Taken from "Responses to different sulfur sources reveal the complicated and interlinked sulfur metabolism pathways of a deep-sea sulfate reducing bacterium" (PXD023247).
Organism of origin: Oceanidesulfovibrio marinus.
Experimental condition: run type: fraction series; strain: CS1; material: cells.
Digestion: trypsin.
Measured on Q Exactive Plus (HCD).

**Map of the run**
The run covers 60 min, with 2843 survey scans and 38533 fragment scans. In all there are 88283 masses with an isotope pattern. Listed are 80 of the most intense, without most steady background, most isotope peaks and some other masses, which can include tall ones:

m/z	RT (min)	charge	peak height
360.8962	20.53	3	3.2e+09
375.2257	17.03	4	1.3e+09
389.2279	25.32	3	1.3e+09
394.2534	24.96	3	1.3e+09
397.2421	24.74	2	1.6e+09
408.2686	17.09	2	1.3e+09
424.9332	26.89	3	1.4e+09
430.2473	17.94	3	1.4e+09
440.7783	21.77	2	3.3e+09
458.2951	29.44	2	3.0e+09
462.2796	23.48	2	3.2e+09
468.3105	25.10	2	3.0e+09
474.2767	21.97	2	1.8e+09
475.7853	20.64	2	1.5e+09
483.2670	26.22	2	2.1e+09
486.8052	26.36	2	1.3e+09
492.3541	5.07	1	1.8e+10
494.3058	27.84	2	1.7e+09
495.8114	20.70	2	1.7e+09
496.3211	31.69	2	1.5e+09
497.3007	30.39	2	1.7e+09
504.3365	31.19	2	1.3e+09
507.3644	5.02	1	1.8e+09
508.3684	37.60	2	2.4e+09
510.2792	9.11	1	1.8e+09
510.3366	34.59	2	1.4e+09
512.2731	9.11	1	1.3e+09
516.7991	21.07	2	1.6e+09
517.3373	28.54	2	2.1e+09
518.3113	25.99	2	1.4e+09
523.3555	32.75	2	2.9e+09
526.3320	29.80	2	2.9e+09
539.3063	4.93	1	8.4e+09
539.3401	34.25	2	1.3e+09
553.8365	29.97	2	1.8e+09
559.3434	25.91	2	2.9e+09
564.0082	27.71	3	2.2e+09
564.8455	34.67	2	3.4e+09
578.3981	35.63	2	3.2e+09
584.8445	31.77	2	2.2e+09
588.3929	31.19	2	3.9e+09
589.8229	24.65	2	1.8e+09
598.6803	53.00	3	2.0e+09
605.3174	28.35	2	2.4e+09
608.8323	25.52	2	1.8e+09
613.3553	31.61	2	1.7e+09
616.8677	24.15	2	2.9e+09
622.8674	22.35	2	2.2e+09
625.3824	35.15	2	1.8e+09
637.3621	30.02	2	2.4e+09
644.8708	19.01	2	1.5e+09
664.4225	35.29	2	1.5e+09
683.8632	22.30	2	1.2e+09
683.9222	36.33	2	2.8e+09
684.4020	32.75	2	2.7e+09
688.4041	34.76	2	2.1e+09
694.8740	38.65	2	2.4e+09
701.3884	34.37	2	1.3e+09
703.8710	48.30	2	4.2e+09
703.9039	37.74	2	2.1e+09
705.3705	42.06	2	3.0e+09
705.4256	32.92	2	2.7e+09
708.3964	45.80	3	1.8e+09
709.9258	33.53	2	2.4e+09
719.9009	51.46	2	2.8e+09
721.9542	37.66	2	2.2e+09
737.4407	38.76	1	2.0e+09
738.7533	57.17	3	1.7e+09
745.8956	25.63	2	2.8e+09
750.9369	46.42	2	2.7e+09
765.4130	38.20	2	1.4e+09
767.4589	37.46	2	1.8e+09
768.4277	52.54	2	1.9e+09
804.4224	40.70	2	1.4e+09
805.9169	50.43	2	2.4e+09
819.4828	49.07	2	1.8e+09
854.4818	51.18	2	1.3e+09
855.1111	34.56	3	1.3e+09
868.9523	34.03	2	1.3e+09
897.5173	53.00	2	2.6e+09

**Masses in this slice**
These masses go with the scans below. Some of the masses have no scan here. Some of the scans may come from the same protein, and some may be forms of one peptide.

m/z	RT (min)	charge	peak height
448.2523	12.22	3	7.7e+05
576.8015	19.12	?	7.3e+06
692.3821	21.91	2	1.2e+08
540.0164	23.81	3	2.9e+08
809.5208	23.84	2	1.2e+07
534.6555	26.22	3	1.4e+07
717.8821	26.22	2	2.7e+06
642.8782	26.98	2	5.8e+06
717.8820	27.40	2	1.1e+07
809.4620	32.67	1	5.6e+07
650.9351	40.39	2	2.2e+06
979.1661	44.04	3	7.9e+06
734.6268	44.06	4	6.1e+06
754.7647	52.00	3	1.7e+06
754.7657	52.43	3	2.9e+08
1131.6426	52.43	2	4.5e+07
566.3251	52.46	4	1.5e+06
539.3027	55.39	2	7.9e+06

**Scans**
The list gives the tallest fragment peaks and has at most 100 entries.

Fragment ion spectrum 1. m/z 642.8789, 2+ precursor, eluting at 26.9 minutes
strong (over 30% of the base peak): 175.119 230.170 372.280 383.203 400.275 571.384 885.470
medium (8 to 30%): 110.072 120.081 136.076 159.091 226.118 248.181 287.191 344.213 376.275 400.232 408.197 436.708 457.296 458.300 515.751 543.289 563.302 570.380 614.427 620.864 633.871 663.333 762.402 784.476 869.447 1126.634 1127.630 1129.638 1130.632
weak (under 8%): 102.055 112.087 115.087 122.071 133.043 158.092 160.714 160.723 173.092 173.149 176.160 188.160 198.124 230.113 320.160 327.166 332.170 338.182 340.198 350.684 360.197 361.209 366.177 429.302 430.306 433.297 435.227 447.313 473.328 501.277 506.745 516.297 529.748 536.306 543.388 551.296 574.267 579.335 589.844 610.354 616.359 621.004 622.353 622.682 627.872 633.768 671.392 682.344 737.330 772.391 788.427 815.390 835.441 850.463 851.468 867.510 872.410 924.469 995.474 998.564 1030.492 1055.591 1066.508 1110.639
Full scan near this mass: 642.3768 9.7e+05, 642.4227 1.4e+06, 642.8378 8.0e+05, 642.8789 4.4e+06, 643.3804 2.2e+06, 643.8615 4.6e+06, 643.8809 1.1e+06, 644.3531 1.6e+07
Matches:
1. [TMT6plex]-GIPSSLTPQR [0.99]
From: Lytic transglycosylase domain-containing protein (E8L03_03965, A0ABX6NC05)
What each peak is: 175.12 is y1, 400.23 is y3, 501.28 is y4, 788.43 is y7, 885.47 is y8, 998.56 is y9, 287.19 is b1, 400.28 is b2, 671.39 is b5, 784.48 is b6, 1110.64 is b9, 158.09 is y1-NH3, 383.20 is y3-NH3, 867.51 is b7-H2O, 372.28 is a2, 633.87 is p-H2O++, 327.17 is internal-TPQ, 112.09 is immonium R-NH3, 230.17 is tag ion
Probably co-isolated: [TMT6plex]-AFDHDGWPQTPAAER (3+, m/z 642.98): 543.29 is y5, 563.30 is b3, 772.39 is y7, 815.39 is b5, 869.45 is y8, 872.41 is b6

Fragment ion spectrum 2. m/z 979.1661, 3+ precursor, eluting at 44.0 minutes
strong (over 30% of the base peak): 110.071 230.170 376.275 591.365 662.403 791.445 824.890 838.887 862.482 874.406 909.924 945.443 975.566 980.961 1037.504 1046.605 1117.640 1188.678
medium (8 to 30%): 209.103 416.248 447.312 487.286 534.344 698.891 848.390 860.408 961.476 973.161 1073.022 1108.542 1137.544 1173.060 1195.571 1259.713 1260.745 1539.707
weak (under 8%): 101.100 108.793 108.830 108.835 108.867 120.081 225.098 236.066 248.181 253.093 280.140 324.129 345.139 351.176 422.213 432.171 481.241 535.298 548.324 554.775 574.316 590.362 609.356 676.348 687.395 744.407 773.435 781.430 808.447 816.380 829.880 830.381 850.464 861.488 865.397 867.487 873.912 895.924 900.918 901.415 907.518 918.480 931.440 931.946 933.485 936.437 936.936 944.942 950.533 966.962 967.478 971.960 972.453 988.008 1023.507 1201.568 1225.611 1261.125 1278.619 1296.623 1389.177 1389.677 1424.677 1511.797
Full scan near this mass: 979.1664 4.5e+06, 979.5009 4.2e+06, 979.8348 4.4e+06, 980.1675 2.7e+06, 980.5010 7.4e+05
Matches:
1. [TMT6plex]-WASC[Carbamidomethyl]NIFSTQDHAAAAIAEAGSAK[TMT6plex] [0.99]
From: Adenosylhomocysteinase (ahcY, A0A6P1ZNC1)
What each peak is: 376.28 is y1, 447.31 is y2, 534.34 is y3, 591.37 is y4, 662.40 is y5, 791.45 is y6, 862.48 is y7, 975.57 is y8, 1046.61 is y9, 1117.64 is y10, 1188.68 is y11, 1259.71 is y12, 698.89 is y13++, 1511.80 is y14, 988.01 is y18++, 416.25 is b1, 487.29 is b2, 574.32 is b3, 848.39 is b5, 961.48 is b6, 1108.54 is b7, 1195.57 is b8, 1296.62 is b9, 1424.68 is b10, 1539.71 is b11, 838.89 is b12++, 874.41 is b13++, 909.92 is b14++, 945.44 is b15++, 980.96 is b16++, 1037.50 is b17++, 1073.02 is b18++, 1137.54 is b19++, 1173.06 is b20++, 1201.57 is b21++, 773.44 is y6-H2O, 830.38 is b5-H2O, 1278.62 is b9-H2O, 829.88 is b12-H2O++, 865.40 is b13-H2O++, 900.92 is b14-H2O++, 901.42 is b14-NH3++, 936.44 is b15-H2O++, 936.94 is b15-NH3++, 971.96 is b16-H2O++, 972.45 is b16-NH3++, 933.49 is a6, 973.16 is p-H2O+++, 209.10 is internal-HA, 225.10 is internal-DH-CO, 253.09 is internal-DH, 280.14 is internal-HAA, 324.13 is internal-DHA, 345.14 is internal-TQD, 351.18 is internal-HAAA, 432.17 is internal-STQD, 110.07 is immonium H, 120.08 is immonium F, 230.17 is tag ion

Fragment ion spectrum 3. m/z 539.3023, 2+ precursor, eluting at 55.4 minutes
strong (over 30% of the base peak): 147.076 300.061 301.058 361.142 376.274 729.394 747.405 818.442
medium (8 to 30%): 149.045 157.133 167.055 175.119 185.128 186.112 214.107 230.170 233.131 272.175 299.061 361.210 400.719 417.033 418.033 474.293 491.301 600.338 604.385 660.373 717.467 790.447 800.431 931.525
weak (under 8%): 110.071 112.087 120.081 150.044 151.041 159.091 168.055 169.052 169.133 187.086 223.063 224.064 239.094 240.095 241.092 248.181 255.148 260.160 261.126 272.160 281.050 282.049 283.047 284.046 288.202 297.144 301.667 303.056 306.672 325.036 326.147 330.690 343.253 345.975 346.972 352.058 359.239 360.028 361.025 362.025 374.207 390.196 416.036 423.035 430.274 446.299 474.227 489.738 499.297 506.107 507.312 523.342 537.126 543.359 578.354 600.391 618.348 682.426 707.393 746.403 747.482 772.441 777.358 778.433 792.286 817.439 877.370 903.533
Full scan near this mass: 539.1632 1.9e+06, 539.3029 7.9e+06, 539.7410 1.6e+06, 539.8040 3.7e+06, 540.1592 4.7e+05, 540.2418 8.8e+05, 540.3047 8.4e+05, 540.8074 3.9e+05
Matches:
1. [TMT6plex]-MLWSAIAG [0.80]
From: Probable membrane transporter protein (E8L03_04105, A0ABX6NEY6), if the peptide is right
What each peak is: 147.08 is y2, 260.16 is y3, 361.21 is b1, 474.29 is b2, 660.37 is b3, 747.41 is b4, 818.44 is b5, 931.53 is b6, 729.39 is b4-H2O, 800.43 is b5-H2O, 446.30 is a2, 790.45 is a5, 903.53 is a6, 272.16 is internal-SAI, 159.09 is immonium W, 230.17 is tag ion

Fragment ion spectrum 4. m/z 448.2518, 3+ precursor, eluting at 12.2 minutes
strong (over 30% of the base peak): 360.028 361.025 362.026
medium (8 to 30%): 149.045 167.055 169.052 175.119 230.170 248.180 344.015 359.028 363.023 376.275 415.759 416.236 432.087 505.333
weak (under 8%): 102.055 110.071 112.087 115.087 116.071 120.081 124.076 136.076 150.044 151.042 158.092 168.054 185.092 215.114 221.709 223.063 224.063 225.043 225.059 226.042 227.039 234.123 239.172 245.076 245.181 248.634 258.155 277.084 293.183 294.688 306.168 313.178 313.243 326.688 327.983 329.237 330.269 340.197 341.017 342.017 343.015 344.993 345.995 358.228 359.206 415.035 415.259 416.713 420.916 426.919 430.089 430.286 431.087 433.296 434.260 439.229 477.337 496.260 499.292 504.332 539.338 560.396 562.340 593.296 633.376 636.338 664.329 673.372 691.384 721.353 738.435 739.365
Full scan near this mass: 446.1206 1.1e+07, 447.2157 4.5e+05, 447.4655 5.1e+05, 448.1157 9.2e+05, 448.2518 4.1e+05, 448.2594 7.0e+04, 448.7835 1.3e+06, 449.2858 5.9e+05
Matches:
1. K[TMT6plex]FM[Oxidation]EDAK[TMT6plex] [0.30]
From: Polyhydroxyalkanoate synthesis regulator phasin (DQK91_20565, A0A6P1ZA79), if the peptide is right
What each peak is: 376.28 is y1, 562.34 is y3, 691.38 is y4, 505.33 is b2, 326.69 is b3++, 430.29 is y2-NH3, 673.37 is y4-H2O, 330.27 is a1, 477.34 is a2, 426.92 is p-CH4SO+++, 102.06 is immonium E, 120.08 is immonium F, 230.17 is tag ion

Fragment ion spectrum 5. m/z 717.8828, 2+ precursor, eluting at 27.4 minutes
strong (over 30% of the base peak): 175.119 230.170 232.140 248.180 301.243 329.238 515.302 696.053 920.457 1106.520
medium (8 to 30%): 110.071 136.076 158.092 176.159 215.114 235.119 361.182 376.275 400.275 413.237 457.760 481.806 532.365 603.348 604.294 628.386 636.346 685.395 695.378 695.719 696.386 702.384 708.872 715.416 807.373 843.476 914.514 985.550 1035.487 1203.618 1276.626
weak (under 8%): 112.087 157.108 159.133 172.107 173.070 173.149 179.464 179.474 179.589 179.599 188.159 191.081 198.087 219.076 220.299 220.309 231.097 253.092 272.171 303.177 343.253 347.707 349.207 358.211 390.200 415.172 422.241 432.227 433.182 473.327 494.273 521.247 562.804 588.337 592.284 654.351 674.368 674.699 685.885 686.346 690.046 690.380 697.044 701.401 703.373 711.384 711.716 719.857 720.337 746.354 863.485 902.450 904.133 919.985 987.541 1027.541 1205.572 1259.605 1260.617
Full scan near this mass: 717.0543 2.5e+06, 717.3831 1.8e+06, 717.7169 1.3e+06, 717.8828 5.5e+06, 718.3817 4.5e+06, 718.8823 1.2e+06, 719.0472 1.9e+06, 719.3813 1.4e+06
Matches:
1. [TMT6plex]-VADISQAAW[Dioxidation]GR [0.90]
From: Adenosylhomocysteinase (ahcY, A0A6P1ZNC1)
What each peak is: 175.12 is y1, 232.14 is y2, 521.25 is y4, 592.28 is y5, 720.34 is y6, 807.37 is y7, 920.46 is y8, 1035.49 is y9, 1106.52 is y10, 329.24 is b1, 400.28 is b2, 515.30 is b3, 628.39 is b4, 715.42 is b5, 843.48 is b6, 914.51 is b7, 985.55 is b8, 1203.62 is b9, 157.11 is y1-H2O, 158.09 is y1-NH3, 215.11 is y2-NH3, 433.18 is y3-NH3, 902.45 is y8-H2O, 301.24 is a1, 708.87 is p-H2O++, 112.09 is immonium R-NH3, 230.17 is tag ion

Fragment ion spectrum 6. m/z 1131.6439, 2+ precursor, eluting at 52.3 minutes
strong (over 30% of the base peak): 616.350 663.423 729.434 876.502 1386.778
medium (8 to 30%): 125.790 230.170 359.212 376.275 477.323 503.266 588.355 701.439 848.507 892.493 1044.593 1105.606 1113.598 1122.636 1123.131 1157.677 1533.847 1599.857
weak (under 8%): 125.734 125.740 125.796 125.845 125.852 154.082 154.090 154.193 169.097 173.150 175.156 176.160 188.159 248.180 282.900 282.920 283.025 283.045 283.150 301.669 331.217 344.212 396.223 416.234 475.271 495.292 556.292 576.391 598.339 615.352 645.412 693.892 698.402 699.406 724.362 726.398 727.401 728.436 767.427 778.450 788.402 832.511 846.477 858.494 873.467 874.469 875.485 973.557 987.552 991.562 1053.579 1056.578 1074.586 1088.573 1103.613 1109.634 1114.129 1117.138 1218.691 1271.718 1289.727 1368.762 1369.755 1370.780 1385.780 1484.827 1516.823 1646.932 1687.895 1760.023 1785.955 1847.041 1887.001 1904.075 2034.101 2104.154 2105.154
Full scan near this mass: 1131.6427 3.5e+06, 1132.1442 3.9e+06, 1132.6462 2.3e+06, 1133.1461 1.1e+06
Matches:
1. [TMT6plex]-EGSLLFPAINVNDSVTK[TMT6plex] [0.99]
From: Adenosylhomocysteinase (ahcY, A0A6P1ZNC1)
What each peak is: 376.28 is y1, 477.32 is y2, 576.39 is y3, 663.42 is y4, 778.45 is y5, 892.49 is y6, 991.56 is y7, 1105.61 is y8, 1218.69 is y9, 1289.73 is y10, 1386.78 is y11, 693.89 is y11++, 1533.85 is y12, 767.43 is y12++, 1646.93 is y13, 1760.02 is y14, 1847.04 is y15, 1904.08 is y16, 359.21 is b1, 416.23 is b2, 503.27 is b3, 616.35 is b4, 729.43 is b5, 876.50 is b6, 973.56 is b7, 1044.59 is b8, 1157.68 is b9, 1271.72 is b10, 1370.78 is b11, 1484.83 is b12, 1599.86 is b13, 1785.96 is b15, 1887.00 is b16, 645.41 is y4-H2O, 1088.57 is y8-NH3, 1368.76 is y11-H2O, 1369.76 is y11-NH3, 1516.82 is y12-NH3, 598.34 is b4-H2O, 858.49 is b6-H2O, 331.22 is a1, 475.27 is a3, 588.36 is a4, 701.44 is a5, 848.51 is a6, 1122.64 is p-H2O++, 1123.13 is p-NH3++, 169.10 is internal-PA, 396.22 is internal-PAIN, 495.29 is internal-PAINV, 230.17 is tag ion

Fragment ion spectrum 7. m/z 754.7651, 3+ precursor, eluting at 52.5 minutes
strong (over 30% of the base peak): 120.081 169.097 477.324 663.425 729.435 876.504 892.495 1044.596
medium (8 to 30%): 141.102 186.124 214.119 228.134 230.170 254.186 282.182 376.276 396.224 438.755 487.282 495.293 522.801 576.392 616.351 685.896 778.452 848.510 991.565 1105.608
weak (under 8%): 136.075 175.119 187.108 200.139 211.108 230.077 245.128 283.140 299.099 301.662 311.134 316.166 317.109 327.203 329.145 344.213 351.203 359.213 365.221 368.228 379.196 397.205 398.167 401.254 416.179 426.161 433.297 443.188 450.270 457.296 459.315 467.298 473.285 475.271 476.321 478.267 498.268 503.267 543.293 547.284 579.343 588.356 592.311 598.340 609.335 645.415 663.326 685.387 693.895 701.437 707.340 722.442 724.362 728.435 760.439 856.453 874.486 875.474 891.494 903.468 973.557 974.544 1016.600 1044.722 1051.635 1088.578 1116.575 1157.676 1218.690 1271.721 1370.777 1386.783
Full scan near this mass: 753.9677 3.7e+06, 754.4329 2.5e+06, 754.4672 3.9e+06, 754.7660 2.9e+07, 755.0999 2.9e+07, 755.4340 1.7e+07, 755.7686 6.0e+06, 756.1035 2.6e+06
Same neutral mass as scan 6, in a different charge state and at about the same time. Shared peaks include that scan's y4, y5, y6, y7, y8, y9, y11 and y11++.
Matches:
1. [TMT6plex]-EGSLLFPAINVNDSVTK[TMT6plex] [0.99]
From: Adenosylhomocysteinase (ahcY, A0A6P1ZNC1)
What each peak is: 376.28 is y1, 477.32 is y2, 576.39 is y3, 663.43 is y4, 778.45 is y5, 892.50 is y6, 991.57 is y7, 1105.61 is y8, 1218.69 is y9, 1386.78 is y11, 693.90 is y11++, 359.21 is b1, 503.27 is b3, 616.35 is b4, 729.44 is b5, 876.50 is b6, 973.56 is b7, 1044.60 is b8, 1157.68 is b9, 1271.72 is b10, 459.32 is y2-H2O, 645.42 is y4-H2O, 760.44 is y5-H2O, 874.49 is y6-H2O, 875.47 is y6-NH3, 974.54 is y7-NH3, 487.28 is y7-H2O++, 1088.58 is y8-NH3, 685.39 is y11-NH3++, 598.34 is b4-H2O, 475.27 is a3, 588.36 is a4, 701.44 is a5, 848.51 is a6, 1016.60 is a8, 141.10 is internal-PA-CO, 169.10 is internal-PA, 186.12 is internal-NV-CO, 187.11 is internal-SV, 200.14 is internal-IN-CO, 214.12 is internal-NV, 228.13 is internal-IN, 230.08 is internal-ND, 245.13 is internal-FP, 282.18 is internal-PAI, 299.10 is internal-NDS-H2O, 316.17 is internal-FPA, 317.11 is internal-NDS, 327.20 is internal-INV, 329.15 is internal-VND, 396.22 is internal-PAIN, 416.18 is internal-VNDS, 443.19 is internal-NVND, 495.29 is internal-PAINV, 609.34 is internal-PAINVN, 120.08 is immonium F, 230.17 is tag ion

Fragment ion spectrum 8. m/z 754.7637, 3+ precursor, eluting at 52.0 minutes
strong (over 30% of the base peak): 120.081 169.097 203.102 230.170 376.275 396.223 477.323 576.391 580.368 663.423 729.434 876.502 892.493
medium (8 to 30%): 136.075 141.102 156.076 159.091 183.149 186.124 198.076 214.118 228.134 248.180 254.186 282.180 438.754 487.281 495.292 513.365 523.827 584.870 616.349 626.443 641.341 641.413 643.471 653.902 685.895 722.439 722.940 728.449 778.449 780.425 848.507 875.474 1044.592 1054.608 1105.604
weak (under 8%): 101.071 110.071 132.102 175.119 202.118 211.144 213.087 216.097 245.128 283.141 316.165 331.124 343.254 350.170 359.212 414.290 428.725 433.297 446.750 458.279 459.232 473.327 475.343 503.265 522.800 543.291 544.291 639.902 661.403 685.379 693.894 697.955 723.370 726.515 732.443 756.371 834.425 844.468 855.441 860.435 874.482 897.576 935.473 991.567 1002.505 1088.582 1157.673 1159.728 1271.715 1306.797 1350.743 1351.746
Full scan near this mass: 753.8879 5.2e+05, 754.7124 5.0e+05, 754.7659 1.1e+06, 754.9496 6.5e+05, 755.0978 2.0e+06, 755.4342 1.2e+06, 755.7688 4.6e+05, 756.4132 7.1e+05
The same neutral mass as scan 6, at another charge and at about the same time. The peaks in common include that scan's y2, y3, y4, y5, y6, y7, y8 and y11++.
Matches:
1. [TMT6plex]-EGSLLFPAINVNDSVTK[TMT6plex] [0.99]
From: Adenosylhomocysteinase (ahcY, A0A6P1ZNC1)
What each peak is: 376.28 is y1, 477.32 is y2, 576.39 is y3, 663.42 is y4, 778.45 is y5, 892.49 is y6, 446.75 is y6++, 991.57 is y7, 1105.60 is y8, 693.89 is y11++, 359.21 is b1, 503.27 is b3, 616.35 is b4, 729.43 is b5, 876.50 is b6, 1044.59 is b8, 1157.67 is b9, 1271.72 is b10, 874.48 is y6-H2O, 875.47 is y6-NH3, 487.28 is y7-H2O++, 1088.58 is y8-NH3, 685.38 is y11-NH3++, 848.51 is a6, 141.10 is internal-PA-CO, 169.10 is internal-PA, 186.12 is internal-NV-CO, 214.12 is internal-NV, 228.13 is internal-IN, 245.13 is internal-FP, 282.18 is internal-PAI, 316.17 is internal-FPA, 396.22 is internal-PAIN, 495.29 is internal-PAINV, 120.08 is immonium F, 230.17 is tag ion

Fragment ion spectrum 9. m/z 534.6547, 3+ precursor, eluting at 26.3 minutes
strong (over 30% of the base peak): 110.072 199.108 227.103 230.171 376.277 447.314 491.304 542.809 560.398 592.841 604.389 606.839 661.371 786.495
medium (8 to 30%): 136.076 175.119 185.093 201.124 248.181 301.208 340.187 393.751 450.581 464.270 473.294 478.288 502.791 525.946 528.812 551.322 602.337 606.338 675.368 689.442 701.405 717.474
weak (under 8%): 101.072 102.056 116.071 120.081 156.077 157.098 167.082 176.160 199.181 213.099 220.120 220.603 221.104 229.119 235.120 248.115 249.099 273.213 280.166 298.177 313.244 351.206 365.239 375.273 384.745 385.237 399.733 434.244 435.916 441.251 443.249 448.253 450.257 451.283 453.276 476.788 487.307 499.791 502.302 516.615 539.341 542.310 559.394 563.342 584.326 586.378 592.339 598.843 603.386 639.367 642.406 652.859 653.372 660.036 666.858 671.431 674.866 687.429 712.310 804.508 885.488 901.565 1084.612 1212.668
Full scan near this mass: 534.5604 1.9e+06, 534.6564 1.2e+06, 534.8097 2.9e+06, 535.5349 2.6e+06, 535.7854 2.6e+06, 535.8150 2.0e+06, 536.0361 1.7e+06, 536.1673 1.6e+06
Matches:
1. VEK[TMT6plex]DPSLLDK[TMT6plex] [0.99]
From: Adenosylhomocysteinase (ahcY, A0A6P1ZNC1)
What each peak is: 376.28 is y1, 491.30 is y2, 604.39 is y3, 717.47 is y4, 804.51 is y5, 901.57 is y6, 451.28 is y6++, 687.43 is y8++, 229.12 is b2, 586.38 is b3, 701.41 is b4, 351.21 is b4++, 399.73 is b5++, 885.49 is b6, 443.25 is b6++, 499.79 is b7++, 473.29 is y2-H2O, 786.50 is y5-H2O, 393.75 is y5-H2O++, 434.24 is b6-H2O++, 201.12 is a2, 280.17 is internal-PSL-H2O, 298.18 is internal-PSL, 584.33 is internal-EK[TMT6plex]D-H2O, 602.34 is internal-EK[TMT6plex]D, 102.06 is immonium E, 230.17 is tag ion

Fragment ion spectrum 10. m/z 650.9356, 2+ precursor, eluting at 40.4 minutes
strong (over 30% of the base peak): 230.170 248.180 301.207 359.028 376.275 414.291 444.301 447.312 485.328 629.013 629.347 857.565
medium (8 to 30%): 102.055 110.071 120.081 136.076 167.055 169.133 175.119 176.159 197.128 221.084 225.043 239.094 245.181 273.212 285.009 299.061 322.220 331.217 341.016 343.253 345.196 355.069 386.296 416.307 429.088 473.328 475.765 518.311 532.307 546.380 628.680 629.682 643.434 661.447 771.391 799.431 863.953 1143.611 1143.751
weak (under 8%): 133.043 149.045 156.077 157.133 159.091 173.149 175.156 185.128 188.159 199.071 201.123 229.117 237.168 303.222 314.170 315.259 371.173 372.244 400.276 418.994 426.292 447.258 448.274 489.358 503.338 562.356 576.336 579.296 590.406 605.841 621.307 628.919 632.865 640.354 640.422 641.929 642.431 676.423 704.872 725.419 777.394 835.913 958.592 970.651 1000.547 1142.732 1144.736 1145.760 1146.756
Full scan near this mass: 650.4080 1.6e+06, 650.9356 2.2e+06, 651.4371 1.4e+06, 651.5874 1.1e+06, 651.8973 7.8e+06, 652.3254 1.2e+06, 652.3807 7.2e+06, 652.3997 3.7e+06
Matches:
1. [TMT6plex]-TLPVATLK[TMT6plex] [0.99]
From: Probable membrane transporter protein (E8L03_04105, A0ABX6NEY6)
What each peak is: 376.28 is y1, 489.36 is y2, 590.41 is y3, 661.45 is y4, 857.57 is y6, 970.65 is y7, 331.22 is b1, 444.30 is b2, 640.42 is b4, 643.43 is y4-H2O, 322.22 is y4-H2O++, 372.24 is y5-NH3++, 426.29 is b2-H2O, 303.22 is a1, 416.31 is a2, 641.93 is p-H2O++, 230.17 is tag ion, 642.43 is p-H2O++ 13C

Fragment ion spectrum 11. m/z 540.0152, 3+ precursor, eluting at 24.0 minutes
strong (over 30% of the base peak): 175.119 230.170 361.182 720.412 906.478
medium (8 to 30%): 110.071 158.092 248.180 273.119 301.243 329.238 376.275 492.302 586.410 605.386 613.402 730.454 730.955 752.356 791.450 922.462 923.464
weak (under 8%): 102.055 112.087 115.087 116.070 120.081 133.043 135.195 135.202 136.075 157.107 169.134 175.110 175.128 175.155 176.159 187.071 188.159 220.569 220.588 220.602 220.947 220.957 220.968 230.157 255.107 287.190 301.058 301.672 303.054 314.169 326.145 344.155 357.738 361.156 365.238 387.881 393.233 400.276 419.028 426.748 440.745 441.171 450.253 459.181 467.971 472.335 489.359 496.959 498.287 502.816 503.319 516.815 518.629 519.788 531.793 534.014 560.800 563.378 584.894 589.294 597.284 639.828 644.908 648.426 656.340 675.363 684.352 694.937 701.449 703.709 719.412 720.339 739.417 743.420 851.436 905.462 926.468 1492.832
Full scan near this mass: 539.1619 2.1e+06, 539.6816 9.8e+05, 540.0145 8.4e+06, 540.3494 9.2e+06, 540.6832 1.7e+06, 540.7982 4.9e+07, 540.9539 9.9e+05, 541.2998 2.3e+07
Matches:
1. [TMT6plex]-YGPQK[TMT6plex]PLK[TMT6plex] [0.90]
From: Adenosylhomocysteinase (ahcY, A0A6P1ZNC1)
What each peak is: 376.28 is y1, 489.36 is y2, 586.41 is y3, 472.34 is y4++, 584.89 is y6++, 613.40 is y7++, 393.23 is b1, 450.25 is b2, 675.36 is b4, 516.82 is b5++, 365.24 is a1, 534.01 is p-H2O+++, 136.08 is immonium Y, 230.17 is tag ion
Probably co-isolated: [TMT6plex]-VYLDADR (2+, m/z 540.80): 175.12 is y1, 361.18 is y3, 492.30 is b2, 589.29 is y5, 605.39 is b3, 720.41 is b4, 752.36 is y6, 791.45 is b5, 906.48 is b6

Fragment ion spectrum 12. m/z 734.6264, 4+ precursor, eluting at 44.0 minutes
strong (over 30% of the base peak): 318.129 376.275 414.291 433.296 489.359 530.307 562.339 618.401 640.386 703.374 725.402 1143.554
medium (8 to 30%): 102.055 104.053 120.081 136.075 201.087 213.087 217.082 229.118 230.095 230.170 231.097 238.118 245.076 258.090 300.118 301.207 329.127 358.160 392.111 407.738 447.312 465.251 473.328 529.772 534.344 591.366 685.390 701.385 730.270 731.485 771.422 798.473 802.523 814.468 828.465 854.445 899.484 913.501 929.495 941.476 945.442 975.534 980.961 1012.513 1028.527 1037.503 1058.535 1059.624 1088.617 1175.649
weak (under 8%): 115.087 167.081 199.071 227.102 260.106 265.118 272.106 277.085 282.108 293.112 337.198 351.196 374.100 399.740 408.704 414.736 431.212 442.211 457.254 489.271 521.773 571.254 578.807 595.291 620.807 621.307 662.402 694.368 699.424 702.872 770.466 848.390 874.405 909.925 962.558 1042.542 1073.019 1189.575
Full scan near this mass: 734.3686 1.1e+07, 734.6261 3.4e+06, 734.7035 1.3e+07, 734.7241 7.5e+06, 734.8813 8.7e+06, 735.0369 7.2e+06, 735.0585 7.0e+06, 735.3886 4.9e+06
The same neutral mass as scan 2, in a different charge state and at about the same time. The peaks in common include that scan's b16++, b17++, b18++, y1, y2, y3, y4 and y5.
Matches:
1. [TMT6plex]-WASC[Carbamidomethyl]NIFSTQDHAAAAIAEAGSAK[TMT6plex] [0.90]
From: Adenosylhomocysteinase (ahcY, A0A6P1ZNC1)
What each peak is: 376.28 is y1, 447.31 is y2, 534.34 is y3, 591.37 is y4, 662.40 is y5, 848.39 is b5, 874.41 is b13++, 909.93 is b14++, 945.44 is b15++, 980.96 is b16++, 1037.50 is b17++, 1073.02 is b18++, 102.06 is immonium E, 120.08 is immonium F, 230.17 is tag ion
Probably co-isolated: [TMT6plex]-AM[Oxidation]GPVIDEMASEYEGK[TMT6plex] (3+, m/z 734.37): 433.30 is y2, 562.34 is y3, 701.39 is b5, 725.40 is y4, 814.47 is b6, 854.45 is y5, 929.50 is b7, 941.48 is y6, 1012.51 is y7, 1058.54 is b8, 1143.55 is y8, 1189.58 is b9

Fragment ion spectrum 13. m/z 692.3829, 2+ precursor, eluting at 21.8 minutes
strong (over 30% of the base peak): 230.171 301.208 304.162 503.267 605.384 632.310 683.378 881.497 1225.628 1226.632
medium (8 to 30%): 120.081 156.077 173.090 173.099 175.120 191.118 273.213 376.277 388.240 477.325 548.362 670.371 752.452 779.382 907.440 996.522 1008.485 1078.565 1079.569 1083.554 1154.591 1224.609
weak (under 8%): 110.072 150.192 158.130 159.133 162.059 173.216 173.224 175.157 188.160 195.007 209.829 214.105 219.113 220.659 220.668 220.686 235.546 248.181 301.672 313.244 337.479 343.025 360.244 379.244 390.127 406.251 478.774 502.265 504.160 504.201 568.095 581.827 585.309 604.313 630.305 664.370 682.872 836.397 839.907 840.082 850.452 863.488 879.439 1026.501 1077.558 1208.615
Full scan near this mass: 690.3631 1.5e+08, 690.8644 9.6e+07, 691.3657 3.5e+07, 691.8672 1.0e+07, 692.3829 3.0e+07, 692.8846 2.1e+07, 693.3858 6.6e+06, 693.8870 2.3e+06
Matches:
1. [TMT6plex]-ADESFTQK[TMT6plex] [0.10]
2. [TMT6plex]-ADESFQTK[TMT6plex] [0.10]
3. [TMT6plex]-ADSEFTQK[TMT6plex] [0.05]
These differ by one swap of neighbours.
From: Uncharacterized protein (DQK91_21370, A0A6P1ZBY9), if the peptide is right
What each peak is for the first candidate: 376.28 is y1, 605.38 is y3, 752.45 is y4, 1083.55 is y7, 301.21 is b1, 632.31 is b4, 779.38 is b5, 1008.49 is b7, 273.21 is a1, 388.24 is a2, 604.31 is a4, 683.38 is p-H2O++, 120.08 is immonium F, 230.17 is tag ion

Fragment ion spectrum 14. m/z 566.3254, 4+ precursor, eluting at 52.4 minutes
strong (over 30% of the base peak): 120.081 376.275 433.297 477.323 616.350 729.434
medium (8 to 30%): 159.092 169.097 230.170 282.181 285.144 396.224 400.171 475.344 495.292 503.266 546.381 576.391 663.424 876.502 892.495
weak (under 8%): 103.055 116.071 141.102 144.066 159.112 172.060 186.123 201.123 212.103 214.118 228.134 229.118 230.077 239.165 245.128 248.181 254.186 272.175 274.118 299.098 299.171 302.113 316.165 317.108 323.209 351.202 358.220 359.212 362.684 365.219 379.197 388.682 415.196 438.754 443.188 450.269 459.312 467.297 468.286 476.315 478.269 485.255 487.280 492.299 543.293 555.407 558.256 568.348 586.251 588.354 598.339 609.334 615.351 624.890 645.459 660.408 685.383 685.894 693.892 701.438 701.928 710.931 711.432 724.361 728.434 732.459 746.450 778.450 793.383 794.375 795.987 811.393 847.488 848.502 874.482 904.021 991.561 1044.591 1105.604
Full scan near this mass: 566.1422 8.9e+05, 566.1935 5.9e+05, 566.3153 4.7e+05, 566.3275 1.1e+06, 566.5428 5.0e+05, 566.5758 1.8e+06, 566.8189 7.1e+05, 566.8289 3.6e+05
Same neutral mass as scan 6, at another charge and at about the same time. Recurring here: that scan's y2, y3, y4, y5, y6, y7, y8 and y11++.
Matches:
1. [TMT6plex]-EGSLLFPAINVNDSVTK[TMT6plex] [0.99]
From: Adenosylhomocysteinase (ahcY, A0A6P1ZNC1)
What each peak is: 376.28 is y1, 477.32 is y2, 239.17 is y2++, 576.39 is y3, 663.42 is y4, 778.45 is y5, 892.50 is y6, 991.56 is y7, 1105.60 is y8, 693.89 is y11++, 359.21 is b1, 503.27 is b3, 616.35 is b4, 729.43 is b5, 876.50 is b6, 1044.59 is b8, 459.31 is y2-H2O, 323.21 is y4-H2O++, 874.48 is y6-H2O, 487.28 is y7-H2O++, 685.38 is y11-NH3++, 485.26 is b3-H2O, 598.34 is b4-H2O, 588.35 is a4, 701.44 is a5, 848.50 is a6, 141.10 is internal-PA-CO, 169.10 is internal-PA, 186.12 is internal-NV-CO, 201.12 is internal-SL, 214.12 is internal-NV, 228.13 is internal-IN, 230.08 is internal-ND, 245.13 is internal-FP, 282.18 is internal-PAI, 299.10 is internal-NDS-H2O, 299.17 is internal-AIN, 316.17 is internal-FPA, 317.11 is internal-NDS, 396.22 is internal-PAIN, 443.19 is internal-NVND, 495.29 is internal-PAINV, 609.33 is internal-PAINVN, 120.08 is immonium F, 230.17 is tag ion

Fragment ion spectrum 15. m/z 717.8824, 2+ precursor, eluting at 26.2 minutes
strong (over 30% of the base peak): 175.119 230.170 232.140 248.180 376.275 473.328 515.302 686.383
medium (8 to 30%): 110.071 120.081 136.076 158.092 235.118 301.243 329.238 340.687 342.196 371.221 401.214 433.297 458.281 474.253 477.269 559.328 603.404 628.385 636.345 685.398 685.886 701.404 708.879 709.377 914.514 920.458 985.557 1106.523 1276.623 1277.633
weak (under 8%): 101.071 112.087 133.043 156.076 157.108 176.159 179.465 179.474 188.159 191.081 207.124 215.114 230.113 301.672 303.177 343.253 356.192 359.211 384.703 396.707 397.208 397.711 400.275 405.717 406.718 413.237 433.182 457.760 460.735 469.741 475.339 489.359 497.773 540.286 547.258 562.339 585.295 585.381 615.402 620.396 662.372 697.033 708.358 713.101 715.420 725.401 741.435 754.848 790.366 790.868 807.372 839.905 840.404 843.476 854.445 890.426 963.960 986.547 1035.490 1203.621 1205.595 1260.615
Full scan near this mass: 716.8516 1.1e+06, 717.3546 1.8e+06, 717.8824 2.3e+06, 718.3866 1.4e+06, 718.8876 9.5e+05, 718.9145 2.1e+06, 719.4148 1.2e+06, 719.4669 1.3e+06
Same precursor as scan 5. The peaks in common include scan 5's b8, b9, y1, y2, y7, y8, y9 and y10.
Matches:
1. [TMT6plex]-VADISQAAW[Dioxidation]GR [0.90]
From: Adenosylhomocysteinase (ahcY, A0A6P1ZNC1)
What each peak is: 175.12 is y1, 232.14 is y2, 807.37 is y7, 920.46 is y8, 460.74 is y8++, 1035.49 is y9, 1106.52 is y10, 329.24 is b1, 400.28 is b2, 515.30 is b3, 628.39 is b4, 715.42 is b5, 843.48 is b6, 914.51 is b7, 985.56 is b8, 1203.62 is b9, 157.11 is y1-H2O, 158.09 is y1-NH3, 215.11 is y2-NH3, 433.18 is y3-NH3, 301.24 is a1, 708.88 is p-H2O++, 101.07 is immonium Q, 112.09 is immonium R-NH3, 230.17 is tag ion, 709.38 is p-H2O++ 13C

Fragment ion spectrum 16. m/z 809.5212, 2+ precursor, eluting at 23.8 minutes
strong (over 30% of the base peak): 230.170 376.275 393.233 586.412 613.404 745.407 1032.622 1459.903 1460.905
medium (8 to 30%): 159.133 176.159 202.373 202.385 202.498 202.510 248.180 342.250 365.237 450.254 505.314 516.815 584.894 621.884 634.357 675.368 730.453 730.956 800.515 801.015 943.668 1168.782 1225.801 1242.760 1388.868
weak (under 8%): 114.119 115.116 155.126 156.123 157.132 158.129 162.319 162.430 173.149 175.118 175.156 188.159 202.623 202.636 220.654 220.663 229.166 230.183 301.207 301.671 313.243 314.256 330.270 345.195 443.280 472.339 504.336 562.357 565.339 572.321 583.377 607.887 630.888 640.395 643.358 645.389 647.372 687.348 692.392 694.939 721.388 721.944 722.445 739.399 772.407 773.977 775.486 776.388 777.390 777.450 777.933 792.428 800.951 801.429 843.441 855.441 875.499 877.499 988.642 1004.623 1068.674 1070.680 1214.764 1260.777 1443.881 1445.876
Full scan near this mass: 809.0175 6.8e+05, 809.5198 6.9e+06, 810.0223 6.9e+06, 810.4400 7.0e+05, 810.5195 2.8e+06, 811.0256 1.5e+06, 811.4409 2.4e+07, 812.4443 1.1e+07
Same neutral mass as scan 11, in a different charge state and at about the same time. The peaks in common include that scan's b2, b4, b5++, y1, y3, y4++, y6++ and y7++.
Matches:
1. [TMT6plex]-YGPQK[TMT6plex]PLK[TMT6plex] [0.98]
From: Adenosylhomocysteinase (ahcY, A0A6P1ZNC1)
What each peak is: 376.28 is y1, 586.41 is y3, 943.67 is y4, 472.34 is y4++, 1168.78 is y6, 584.89 is y6++, 1225.80 is y7, 613.40 is y7++, 393.23 is b1, 450.25 is b2, 675.37 is b4, 1032.62 is b5, 516.82 is b5++, 565.34 is b6++, 1242.76 is b7, 621.88 is b7++, 365.24 is a1, 647.37 is a4, 1004.62 is a5, 1214.76 is a7, 800.52 is p-H2O++, 583.38 is internal-PQK[TMT6plex], 640.40 is internal-GPQK[TMT6plex], 230.17 is tag ion, 801.02 is p-H2O++ 13C

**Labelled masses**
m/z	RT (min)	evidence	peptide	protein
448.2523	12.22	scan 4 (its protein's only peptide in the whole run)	K[TMT6plex]FM[Oxidation]EDAK[TMT6plex] (only a guess)	Polyhydroxyalkanoate synthesis regulator phasin (A0A6P1ZA79), if the peptide is right (rests on one peptide)
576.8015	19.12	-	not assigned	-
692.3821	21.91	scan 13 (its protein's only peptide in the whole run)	[TMT6plex]-ADESFTQK[TMT6plex] (only a guess)	Uncharacterized protein (A0A6P1ZBY9), if the peptide is right (rests on one peptide)
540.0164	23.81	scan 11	[TMT6plex]-YGPQK[TMT6plex]PLK[TMT6plex]	ahcY
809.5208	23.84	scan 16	[TMT6plex]-YGPQK[TMT6plex]PLK[TMT6plex]	ahcY
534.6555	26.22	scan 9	VEK[TMT6plex]DPSLLDK[TMT6plex]	ahcY
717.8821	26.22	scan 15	[TMT6plex]-VADISQAAW[Dioxidation]GR	ahcY
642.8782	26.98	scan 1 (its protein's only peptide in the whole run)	[TMT6plex]-GIPSSLTPQR	Lytic transglycosylase domain-containing protein (A0ABX6NC05) (rests on one peptide)
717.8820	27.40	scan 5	[TMT6plex]-VADISQAAW[Dioxidation]GR	ahcY
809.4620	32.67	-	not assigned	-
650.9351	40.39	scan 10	[TMT6plex]-TLPVATLK[TMT6plex]	Probable membrane transporter protein (A0ABX6NEY6)
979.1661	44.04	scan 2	[TMT6plex]-WASC[Carbamidomethyl]NIFSTQDHAAAAIAEAGSAK[TMT6plex]	ahcY
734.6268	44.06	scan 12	[TMT6plex]-WASC[Carbamidomethyl]NIFSTQDHAAAAIAEAGSAK[TMT6plex]	ahcY
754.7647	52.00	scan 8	[TMT6plex]-EGSLLFPAINVNDSVTK[TMT6plex]	ahcY
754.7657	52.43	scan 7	[TMT6plex]-EGSLLFPAINVNDSVTK[TMT6plex]	ahcY
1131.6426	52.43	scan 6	[TMT6plex]-EGSLLFPAINVNDSVTK[TMT6plex]	ahcY
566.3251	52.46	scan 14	[TMT6plex]-EGSLLFPAINVNDSVTK[TMT6plex]	ahcY
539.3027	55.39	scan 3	[TMT6plex]-MLWSAIAG (uncertain)	Probable membrane transporter protein (A0ABX6NEY6), if the peptide is right

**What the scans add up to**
- Scans 2, 5, 6, 7, 8, 9, 11, 12, 14, 15 and 16: 5 peptides of Adenosylhomocysteinase (ahcY, A0A6P1ZNC1). These scans cover residues 17-27, 47-54, 84-107, 155-164 and 216-232 of its 477 residues.